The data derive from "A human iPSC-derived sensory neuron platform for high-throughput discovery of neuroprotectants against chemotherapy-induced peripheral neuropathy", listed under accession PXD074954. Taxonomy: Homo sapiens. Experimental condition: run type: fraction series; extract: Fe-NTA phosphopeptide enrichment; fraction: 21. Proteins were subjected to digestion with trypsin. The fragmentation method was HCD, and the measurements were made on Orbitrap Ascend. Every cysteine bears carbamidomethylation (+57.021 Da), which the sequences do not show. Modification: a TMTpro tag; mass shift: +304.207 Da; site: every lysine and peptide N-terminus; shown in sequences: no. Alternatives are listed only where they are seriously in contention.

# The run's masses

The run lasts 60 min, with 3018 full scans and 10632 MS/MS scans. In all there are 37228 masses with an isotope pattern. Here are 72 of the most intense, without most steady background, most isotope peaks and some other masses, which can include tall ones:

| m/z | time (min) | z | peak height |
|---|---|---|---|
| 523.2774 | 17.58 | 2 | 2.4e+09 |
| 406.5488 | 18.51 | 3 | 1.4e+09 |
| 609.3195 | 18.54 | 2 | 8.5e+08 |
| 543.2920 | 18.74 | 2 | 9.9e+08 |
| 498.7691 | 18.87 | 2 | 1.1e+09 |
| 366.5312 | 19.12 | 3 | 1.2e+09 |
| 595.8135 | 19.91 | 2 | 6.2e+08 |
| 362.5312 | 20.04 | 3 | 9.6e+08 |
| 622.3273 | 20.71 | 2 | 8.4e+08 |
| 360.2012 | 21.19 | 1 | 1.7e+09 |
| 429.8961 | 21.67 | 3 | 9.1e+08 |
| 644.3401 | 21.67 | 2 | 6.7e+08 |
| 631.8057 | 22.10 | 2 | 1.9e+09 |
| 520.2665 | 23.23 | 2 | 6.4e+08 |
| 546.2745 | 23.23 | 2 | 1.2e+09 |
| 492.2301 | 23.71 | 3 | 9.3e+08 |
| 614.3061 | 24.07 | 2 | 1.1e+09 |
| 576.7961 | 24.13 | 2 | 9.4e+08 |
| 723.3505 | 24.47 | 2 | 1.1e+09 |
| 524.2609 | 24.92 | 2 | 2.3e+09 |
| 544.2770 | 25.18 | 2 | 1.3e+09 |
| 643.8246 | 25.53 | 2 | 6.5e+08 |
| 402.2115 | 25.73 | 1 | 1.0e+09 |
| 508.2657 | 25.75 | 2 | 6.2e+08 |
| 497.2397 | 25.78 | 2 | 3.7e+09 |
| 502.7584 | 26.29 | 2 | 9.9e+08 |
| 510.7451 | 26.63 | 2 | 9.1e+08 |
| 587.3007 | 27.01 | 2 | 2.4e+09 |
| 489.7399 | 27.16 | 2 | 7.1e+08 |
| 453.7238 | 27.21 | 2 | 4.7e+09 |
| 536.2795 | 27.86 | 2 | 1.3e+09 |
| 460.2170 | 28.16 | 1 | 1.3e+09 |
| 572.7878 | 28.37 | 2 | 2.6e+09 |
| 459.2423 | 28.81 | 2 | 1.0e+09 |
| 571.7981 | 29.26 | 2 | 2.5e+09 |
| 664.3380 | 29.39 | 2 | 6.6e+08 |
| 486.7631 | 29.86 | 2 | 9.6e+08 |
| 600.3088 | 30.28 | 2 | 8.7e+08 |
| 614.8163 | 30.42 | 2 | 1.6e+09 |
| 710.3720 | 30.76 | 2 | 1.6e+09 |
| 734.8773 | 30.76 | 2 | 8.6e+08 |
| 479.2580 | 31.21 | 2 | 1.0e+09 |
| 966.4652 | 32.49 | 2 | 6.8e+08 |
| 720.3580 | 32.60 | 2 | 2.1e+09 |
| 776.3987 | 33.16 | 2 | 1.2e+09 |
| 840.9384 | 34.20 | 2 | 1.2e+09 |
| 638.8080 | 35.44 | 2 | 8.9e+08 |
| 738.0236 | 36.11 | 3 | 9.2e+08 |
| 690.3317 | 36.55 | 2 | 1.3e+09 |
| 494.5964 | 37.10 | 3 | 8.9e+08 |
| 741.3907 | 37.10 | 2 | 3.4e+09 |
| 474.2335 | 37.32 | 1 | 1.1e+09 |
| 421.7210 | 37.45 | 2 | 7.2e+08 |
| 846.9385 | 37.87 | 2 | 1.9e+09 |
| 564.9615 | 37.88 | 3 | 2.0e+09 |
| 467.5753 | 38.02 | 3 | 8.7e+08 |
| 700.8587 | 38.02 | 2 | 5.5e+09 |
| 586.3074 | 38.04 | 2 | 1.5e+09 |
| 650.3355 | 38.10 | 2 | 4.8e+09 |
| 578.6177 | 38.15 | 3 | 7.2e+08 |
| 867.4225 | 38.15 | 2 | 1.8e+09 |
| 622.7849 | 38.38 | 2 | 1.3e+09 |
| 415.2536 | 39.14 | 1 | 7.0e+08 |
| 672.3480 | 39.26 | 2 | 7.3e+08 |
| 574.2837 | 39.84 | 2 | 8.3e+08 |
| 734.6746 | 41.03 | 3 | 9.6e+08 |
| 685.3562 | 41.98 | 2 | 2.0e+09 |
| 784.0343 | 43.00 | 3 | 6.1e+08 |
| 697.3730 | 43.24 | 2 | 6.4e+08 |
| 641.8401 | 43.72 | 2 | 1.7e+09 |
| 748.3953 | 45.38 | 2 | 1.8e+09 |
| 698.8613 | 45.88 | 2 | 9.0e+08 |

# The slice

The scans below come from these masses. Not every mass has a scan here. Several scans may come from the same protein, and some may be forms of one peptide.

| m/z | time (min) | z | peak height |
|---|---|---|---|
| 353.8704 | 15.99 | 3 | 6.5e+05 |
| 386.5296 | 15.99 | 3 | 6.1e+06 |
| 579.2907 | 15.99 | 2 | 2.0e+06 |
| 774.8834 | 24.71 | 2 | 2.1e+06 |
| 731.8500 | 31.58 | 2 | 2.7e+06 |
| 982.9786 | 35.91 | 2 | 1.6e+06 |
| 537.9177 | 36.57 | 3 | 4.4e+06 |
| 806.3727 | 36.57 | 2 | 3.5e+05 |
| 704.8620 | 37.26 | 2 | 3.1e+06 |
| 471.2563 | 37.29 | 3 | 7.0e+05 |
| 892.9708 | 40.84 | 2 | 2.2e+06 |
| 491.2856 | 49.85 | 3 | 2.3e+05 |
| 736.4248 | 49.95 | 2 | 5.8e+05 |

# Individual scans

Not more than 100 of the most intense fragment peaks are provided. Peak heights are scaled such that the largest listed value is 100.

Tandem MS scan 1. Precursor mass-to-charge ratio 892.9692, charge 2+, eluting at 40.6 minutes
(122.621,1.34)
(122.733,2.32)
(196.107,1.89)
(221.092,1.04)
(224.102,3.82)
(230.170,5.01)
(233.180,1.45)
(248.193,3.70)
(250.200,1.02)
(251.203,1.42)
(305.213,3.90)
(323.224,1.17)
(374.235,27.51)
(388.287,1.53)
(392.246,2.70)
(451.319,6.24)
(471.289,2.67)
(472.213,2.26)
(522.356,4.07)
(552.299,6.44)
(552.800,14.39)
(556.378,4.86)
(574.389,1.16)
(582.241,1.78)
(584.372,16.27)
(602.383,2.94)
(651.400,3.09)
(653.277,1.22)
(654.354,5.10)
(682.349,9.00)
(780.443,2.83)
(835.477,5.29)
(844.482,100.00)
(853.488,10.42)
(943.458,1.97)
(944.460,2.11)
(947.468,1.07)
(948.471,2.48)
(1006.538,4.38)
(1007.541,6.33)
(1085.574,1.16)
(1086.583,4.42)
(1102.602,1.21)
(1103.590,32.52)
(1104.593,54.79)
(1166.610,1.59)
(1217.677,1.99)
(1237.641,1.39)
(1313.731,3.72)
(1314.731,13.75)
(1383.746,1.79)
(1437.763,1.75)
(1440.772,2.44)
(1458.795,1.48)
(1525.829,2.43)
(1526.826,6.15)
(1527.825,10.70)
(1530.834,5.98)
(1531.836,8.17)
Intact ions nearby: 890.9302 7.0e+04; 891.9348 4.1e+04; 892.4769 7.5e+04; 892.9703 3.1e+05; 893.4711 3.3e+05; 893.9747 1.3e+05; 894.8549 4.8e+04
Hits:
- S(ph)PLPPEEEAK (confidence 99%)
Protein: Heterogeneous nuclear ribonucleoprotein U-like protein 2 (HNRNPUL2, Q1KMD3)
Fragment annotation: 305.21 whole tag, 451.32 y1, 471.29 b2-H3PO4, 472.21 b1, 522.36 y2, 552.30 y7^2, 582.24 int(PPEEE), 584.37 b3-H3PO4, 651.40 y3, 653.28 int(PPEEEA), 654.35 a3, 682.35 b3, 780.44 y4, 1006.54 y6, 1085.57 y7-H2O, 1103.59 y7, 1313.73 y9

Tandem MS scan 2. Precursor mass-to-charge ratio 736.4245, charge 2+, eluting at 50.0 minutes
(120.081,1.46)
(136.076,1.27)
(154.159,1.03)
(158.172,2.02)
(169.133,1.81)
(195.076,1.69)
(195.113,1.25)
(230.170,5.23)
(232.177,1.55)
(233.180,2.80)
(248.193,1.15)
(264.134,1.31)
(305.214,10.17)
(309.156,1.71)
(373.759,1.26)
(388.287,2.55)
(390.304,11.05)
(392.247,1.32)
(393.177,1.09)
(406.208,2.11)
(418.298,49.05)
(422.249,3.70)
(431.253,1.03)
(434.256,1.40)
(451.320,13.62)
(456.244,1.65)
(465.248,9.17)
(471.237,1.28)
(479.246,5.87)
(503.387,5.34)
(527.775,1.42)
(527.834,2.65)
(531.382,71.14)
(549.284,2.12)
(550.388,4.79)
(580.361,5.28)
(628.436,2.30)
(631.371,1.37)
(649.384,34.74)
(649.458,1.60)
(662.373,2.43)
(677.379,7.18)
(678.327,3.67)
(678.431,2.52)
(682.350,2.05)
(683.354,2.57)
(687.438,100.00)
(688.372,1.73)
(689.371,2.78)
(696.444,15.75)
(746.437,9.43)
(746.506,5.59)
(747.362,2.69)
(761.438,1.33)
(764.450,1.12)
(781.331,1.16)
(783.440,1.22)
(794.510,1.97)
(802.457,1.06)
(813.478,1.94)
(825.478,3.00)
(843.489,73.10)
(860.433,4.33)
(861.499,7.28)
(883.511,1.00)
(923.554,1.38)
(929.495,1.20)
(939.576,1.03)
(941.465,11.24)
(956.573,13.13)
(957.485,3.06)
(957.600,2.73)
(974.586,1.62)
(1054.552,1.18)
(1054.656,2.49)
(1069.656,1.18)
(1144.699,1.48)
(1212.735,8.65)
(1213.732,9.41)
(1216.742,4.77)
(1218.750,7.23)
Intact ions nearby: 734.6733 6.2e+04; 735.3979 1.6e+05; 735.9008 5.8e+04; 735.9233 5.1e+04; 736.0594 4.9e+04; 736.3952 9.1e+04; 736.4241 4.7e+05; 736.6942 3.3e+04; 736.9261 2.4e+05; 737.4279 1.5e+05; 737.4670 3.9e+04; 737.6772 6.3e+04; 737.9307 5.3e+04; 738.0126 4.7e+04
Hits:
- LLPPS(ph)EK (confidence 99%)
Protein: Heterogeneous nuclear ribonucleoprotein U-like protein 2 (HNRNPUL2, Q1KMD3)
Fragment annotation: 195.11 int(PP), 305.21 whole tag, 390.30 a1, 418.30 b1, 422.25 y5-H3PO4^2, 451.32 y1, 471.24 y5^2, 503.39 a2, 527.78 y6^2, 531.38 b2, 580.36 y2, 628.44 b3, 649.38 y3-H3PO4, 687.44 parent-H3PO4^2, 746.44 y4-H3PO4, 747.36 y3, 794.51 b5-H3PO4, 843.49 y5-H3PO4, 923.55 b6-H3PO4, 941.47 y5, 956.57 y6-H3PO4, 1054.55 y6

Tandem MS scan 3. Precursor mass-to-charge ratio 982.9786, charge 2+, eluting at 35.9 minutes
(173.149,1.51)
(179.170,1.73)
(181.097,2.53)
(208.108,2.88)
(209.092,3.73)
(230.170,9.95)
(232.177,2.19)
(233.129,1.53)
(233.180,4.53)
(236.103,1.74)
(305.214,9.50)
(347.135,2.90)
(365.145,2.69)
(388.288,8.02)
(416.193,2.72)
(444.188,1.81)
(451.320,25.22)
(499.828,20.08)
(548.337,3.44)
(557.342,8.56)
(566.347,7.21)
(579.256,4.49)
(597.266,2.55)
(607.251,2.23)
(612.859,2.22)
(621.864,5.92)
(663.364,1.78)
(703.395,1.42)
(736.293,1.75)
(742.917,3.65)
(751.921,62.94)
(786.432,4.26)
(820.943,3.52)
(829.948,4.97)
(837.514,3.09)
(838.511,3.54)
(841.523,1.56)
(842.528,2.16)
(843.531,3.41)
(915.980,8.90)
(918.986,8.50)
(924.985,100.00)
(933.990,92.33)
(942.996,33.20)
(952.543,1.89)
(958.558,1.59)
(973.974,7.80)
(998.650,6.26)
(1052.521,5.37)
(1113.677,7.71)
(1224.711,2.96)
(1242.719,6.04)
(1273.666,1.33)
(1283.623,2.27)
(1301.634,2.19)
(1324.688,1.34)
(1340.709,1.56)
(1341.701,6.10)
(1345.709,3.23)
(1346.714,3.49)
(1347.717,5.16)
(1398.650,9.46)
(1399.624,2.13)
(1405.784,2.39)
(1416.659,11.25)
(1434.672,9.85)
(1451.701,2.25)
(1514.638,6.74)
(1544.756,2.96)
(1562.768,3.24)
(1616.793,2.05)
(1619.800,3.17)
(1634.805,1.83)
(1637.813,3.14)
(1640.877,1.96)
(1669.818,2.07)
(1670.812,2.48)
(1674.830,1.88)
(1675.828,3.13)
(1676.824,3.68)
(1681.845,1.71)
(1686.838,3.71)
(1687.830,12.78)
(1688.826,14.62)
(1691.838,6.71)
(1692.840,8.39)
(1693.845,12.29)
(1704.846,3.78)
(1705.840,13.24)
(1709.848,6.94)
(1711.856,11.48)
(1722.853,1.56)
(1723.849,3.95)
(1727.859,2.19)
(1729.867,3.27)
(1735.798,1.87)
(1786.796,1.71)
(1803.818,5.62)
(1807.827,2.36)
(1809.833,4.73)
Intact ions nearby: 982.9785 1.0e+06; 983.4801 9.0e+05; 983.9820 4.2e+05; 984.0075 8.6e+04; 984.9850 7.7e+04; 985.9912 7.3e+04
Hits: unknown

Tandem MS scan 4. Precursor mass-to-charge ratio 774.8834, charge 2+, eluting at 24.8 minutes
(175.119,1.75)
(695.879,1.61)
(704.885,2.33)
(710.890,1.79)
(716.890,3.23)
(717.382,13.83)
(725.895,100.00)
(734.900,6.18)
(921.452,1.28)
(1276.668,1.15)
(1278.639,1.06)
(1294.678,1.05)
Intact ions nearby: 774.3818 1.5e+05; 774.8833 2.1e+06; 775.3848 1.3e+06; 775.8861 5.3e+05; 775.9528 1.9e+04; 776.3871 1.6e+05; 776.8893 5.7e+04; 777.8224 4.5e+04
Hits:
- S(ph)RGQGYVGGQR (confidence 60%)
Protein: Heterogeneous nuclear ribonucleoprotein U-like protein 2 (HNRNPUL2, Q1KMD3), if the peptide is right
Fragment annotation: 175.12 y1, 725.90 parent-H3PO4^2, 921.45 y9, 1276.67 b10-H3PO4

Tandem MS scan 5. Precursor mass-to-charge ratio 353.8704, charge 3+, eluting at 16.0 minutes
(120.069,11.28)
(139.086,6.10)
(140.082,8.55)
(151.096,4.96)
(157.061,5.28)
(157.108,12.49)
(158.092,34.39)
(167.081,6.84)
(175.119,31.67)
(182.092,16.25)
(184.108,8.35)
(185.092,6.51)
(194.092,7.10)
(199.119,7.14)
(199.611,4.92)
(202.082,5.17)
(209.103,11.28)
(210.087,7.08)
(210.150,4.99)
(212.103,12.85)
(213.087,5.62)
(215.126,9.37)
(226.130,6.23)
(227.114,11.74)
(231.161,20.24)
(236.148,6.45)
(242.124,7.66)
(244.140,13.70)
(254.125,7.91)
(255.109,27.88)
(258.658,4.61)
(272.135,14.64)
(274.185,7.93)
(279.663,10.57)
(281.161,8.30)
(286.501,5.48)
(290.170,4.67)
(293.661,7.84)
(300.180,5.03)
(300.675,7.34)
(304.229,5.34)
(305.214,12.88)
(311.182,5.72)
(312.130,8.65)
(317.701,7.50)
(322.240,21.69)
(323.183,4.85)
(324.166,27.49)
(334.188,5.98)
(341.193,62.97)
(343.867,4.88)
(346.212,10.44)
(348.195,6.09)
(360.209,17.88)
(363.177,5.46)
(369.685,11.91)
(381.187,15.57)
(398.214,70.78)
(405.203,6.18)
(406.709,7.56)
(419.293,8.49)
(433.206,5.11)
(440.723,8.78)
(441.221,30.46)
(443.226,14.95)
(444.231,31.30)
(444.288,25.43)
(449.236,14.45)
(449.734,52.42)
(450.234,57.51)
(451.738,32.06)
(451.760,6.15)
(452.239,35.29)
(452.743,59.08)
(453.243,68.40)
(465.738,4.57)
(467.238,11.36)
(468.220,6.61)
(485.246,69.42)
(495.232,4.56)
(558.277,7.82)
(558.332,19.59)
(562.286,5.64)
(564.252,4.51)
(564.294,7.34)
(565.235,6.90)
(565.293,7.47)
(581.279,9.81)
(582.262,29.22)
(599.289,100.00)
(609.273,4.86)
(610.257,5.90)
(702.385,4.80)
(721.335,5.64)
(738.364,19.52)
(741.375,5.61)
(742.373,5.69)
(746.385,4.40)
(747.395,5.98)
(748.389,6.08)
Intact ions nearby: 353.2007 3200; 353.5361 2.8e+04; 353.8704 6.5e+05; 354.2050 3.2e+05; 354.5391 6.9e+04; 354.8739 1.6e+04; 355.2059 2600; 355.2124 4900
Hits:
- RNSGPS(-h2o)R (confidence 90%)
Protein: Calcium homeostasis endoplasmic reticulum protein (CHERP, Q8IWX8)
Fragment annotation: 157.11 y1-H2O, 158.09 y1-NH3, 175.12 y1, 199.61 y4^2, 226.13 y2-H2O, 227.11 y2-NH3, 231.16 b1^2, 244.14 y2, 305.21 whole tag, 323.18 y3-H2O, 324.17 y3-NH3, 341.19 y3, 348.20 parent-NH3^3, 360.21 b4^2, 381.19 y4-NH3, 398.21 y4, 467.24 y5-H2O, 468.22 y5-NH3, 485.25 y5, 558.33 b2-NH3, 581.28 y6-H2O, 582.26 y6-NH3, 599.29 y6, 702.39 b4-NH3

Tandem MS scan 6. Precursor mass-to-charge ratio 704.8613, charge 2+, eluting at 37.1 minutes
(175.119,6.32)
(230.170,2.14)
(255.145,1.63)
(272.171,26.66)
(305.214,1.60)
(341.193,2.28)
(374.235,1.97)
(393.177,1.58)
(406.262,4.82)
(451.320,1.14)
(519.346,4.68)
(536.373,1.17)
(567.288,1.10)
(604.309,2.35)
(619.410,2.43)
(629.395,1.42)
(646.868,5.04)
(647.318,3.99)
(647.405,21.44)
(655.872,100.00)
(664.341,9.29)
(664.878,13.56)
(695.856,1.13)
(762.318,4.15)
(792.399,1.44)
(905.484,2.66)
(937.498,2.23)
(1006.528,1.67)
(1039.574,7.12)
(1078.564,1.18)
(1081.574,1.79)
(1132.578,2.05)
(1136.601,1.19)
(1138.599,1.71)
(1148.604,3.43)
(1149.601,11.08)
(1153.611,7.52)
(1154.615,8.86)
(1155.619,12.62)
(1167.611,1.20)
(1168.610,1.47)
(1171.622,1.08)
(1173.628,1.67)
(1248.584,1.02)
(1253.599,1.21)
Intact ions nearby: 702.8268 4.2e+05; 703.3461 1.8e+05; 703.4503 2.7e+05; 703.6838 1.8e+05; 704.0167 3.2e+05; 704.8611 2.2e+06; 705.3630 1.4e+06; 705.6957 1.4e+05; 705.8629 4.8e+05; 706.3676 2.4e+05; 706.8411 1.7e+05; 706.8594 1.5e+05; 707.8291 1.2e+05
Hits:
- TLQPPES(ph)PR (confidence 99%)
Protein: Pleckstrin homology-like domain family B member 1 (PHLDB1, Q86UU1)
Fragment annotation: 175.12 y1, 255.15 y2-NH3, 272.17 y2, 305.21 whole tag, 341.19 y3-H3PO4, 406.26 b1, 519.35 b2, 567.29 y5-H3PO4, 619.41 a3, 629.40 b3-H2O, 647.41 b3, 655.87 parent-H3PO4^2, 664.34 y6-H3PO4, 695.86 parent-H2O^2, 762.32 y6, 792.40 y7-H3PO4, 905.48 y8-H3PO4, 1039.57 b7-H3PO4

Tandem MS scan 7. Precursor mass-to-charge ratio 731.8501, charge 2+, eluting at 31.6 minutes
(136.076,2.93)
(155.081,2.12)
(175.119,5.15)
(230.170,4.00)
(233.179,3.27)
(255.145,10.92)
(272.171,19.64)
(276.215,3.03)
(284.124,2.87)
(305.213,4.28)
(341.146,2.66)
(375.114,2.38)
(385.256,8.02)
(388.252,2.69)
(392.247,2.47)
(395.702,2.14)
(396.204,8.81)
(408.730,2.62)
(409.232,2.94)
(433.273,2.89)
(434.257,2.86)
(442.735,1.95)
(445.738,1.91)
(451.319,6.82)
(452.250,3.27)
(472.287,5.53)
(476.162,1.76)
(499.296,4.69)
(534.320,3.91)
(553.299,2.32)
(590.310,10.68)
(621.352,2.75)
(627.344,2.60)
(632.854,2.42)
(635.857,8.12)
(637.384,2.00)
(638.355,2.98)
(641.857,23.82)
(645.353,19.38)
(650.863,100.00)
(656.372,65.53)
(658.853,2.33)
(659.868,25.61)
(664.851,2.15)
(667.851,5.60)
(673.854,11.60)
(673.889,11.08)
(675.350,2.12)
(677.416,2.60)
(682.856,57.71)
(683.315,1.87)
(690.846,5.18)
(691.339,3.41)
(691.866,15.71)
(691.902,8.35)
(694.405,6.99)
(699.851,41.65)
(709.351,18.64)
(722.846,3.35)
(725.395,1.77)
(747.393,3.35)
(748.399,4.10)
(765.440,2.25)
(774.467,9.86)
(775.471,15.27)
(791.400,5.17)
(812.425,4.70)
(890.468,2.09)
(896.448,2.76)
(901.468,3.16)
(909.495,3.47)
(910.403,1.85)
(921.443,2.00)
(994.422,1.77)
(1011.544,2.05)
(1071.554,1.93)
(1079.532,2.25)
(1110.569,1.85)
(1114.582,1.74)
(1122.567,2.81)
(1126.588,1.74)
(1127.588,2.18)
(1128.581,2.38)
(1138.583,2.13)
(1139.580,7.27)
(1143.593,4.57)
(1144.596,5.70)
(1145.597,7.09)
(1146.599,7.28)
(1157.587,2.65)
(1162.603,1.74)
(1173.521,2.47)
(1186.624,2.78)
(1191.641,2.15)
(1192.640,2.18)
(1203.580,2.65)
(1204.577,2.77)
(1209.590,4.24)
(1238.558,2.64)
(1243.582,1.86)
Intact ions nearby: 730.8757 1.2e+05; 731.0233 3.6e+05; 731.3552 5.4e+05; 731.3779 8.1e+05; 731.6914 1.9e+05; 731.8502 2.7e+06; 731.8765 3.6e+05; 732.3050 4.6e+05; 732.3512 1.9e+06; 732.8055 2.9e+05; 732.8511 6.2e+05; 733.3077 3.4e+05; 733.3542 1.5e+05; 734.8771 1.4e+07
Hits:
- M(ox)TSS(ph)PSSIPR (confidence 90%)
- M(ox)TS(ph)SPSSIPR (confidence 5%)
Protein: Fibrinogen silencer-binding protein (FSBP, O95073)
Fragment annotation, assuming the first: 175.12 y1, 255.15 y2-NH3, 272.17 y2, 305.21 whole tag, 385.26 y3, 452.25 b1, 472.29 y4, 553.30 b2, 638.36 y6-H2O, 656.37 y6, 682.86 parent-H3PO4^2, 699.85 parent-CH4SO^2, 709.35 b4-H3PO4, 722.85 parent-H2O^2, 725.40 y7-H3PO4, 812.43 y8-H3PO4, 910.40 y8, 994.42 y9-NH3, 1173.52 b8-H2O

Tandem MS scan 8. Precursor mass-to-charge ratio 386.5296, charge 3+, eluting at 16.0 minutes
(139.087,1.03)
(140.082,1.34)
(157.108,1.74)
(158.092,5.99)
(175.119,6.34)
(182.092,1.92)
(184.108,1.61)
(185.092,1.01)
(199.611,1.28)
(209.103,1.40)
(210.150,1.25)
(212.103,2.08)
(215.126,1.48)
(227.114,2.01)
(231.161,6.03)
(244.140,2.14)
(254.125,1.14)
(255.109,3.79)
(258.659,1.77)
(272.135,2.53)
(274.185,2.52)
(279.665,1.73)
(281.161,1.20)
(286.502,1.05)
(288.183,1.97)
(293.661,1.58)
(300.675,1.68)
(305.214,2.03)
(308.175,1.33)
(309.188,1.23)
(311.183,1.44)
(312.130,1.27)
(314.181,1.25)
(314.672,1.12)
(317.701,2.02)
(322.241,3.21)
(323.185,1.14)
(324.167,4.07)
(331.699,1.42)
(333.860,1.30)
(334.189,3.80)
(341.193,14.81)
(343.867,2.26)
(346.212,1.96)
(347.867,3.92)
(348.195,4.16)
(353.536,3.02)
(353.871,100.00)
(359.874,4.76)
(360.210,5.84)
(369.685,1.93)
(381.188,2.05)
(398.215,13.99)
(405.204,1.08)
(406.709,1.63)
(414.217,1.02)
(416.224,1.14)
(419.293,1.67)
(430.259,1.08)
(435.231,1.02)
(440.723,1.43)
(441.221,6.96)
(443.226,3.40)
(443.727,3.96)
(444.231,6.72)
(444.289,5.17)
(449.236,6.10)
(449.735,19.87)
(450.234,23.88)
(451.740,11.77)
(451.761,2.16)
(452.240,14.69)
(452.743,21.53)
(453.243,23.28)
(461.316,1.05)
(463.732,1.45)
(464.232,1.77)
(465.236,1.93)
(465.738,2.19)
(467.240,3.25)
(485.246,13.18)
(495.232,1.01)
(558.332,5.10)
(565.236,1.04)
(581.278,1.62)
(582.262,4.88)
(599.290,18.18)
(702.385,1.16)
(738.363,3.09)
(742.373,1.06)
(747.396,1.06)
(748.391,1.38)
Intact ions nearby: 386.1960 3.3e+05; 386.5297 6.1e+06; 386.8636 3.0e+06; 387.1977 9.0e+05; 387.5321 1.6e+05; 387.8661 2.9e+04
Against scan 5, this peptide measures about 97.98 Da heavier. The peaks in common include scan 5's b1^2, b4^2 and y1.
Hits:
- RNSGPS(ph)R (confidence 98%)
Protein: Calcium homeostasis endoplasmic reticulum protein (CHERP, Q8IWX8)
Fragment annotation: 157.11 y1-H2O, 158.09 y1-NH3, 175.12 y1, 199.61 y4-H3PO4^2, 231.16 b1^2, 244.14 y2-H3PO4, 288.18 b2^2, 305.21 whole tag, 323.19 b3-NH3^2, 331.70 b3^2, 341.19 y3-H3PO4, 353.87 parent-H3PO4^3, 360.21 b4^2, 398.22 y4-H3PO4, 461.32 b1, 485.25 y5-H3PO4, 558.33 b2-NH3, 599.29 y6-H3PO4, 702.39 b4-NH3

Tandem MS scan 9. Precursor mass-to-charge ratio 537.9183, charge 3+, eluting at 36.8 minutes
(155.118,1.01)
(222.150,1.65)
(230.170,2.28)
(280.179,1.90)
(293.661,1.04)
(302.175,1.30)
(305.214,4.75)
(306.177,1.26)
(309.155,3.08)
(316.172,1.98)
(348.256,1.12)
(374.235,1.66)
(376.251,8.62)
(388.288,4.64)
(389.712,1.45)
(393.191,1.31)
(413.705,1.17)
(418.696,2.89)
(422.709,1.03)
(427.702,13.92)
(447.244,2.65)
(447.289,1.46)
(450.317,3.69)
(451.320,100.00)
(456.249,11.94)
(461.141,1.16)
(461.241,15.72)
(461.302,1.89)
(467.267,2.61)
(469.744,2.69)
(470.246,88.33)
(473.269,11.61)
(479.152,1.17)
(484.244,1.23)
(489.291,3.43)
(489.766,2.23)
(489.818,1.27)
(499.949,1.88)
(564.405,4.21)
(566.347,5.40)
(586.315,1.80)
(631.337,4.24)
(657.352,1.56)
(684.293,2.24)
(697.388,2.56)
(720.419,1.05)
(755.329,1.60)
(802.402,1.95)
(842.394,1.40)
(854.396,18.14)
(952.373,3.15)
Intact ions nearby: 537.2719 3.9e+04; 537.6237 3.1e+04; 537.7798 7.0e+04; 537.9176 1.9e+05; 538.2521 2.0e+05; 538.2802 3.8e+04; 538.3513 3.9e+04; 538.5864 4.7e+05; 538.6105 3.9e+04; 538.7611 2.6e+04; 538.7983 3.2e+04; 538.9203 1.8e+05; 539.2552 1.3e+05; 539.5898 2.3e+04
Hits:
- S(ph)PDACMDK (confidence 99%)
Protein: Transcription factor TFIIIB component B'' homolog (BDP1, A6H8Y1)
Fragment annotation: 305.21 whole tag, 451.32 y1, 566.35 y2, 586.32 b3-H3PO4, 657.35 b4-H3PO4, 684.29 b3, 697.39 y3, 755.33 b4

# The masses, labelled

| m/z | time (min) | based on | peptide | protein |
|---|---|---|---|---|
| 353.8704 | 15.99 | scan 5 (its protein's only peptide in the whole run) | RNSGPS(-h2o)R | CHERP (rests on one peptide) |
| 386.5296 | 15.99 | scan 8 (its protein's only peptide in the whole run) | RNSGPS(ph)R | CHERP (rests on one peptide) |
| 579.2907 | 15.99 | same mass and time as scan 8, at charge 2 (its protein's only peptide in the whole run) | RNSGPS(ph)R | CHERP (rests on one peptide) |
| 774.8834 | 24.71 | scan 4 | S(ph)RGQGYVGGQR (uncertain) | HNRNPUL2, if the peptide is right |
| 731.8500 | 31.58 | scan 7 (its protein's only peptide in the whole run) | M(ox)TSS(ph)PSSIPR (site uncertain) | FSBP (rests on one peptide) |
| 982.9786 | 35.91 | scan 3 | unknown | - |
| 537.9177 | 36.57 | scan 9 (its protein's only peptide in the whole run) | S(ph)PDACMDK | BDP1 (rests on one peptide) |
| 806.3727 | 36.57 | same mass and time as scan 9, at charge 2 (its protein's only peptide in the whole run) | S(ph)PDACMDK | BDP1 (rests on one peptide) |
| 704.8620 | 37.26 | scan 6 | TLQPPES(ph)PR | PHLDB1 |
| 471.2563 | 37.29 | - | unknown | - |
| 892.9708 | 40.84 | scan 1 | S(ph)PLPPEEEAK | HNRNPUL2 |
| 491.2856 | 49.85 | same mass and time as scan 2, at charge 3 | LLPPS(ph)EK | HNRNPUL2 |
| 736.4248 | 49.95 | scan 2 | LLPPS(ph)EK | HNRNPUL2 |

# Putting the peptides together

- Scans 1 and 2: 2 peptides of Heterogeneous nuclear ribonucleoprotein U-like protein 2 (HNRNPUL2, Q1KMD3). These scans cover residues 228-237 and 632-638 of its 747 residues. Scan 4 may belong here too.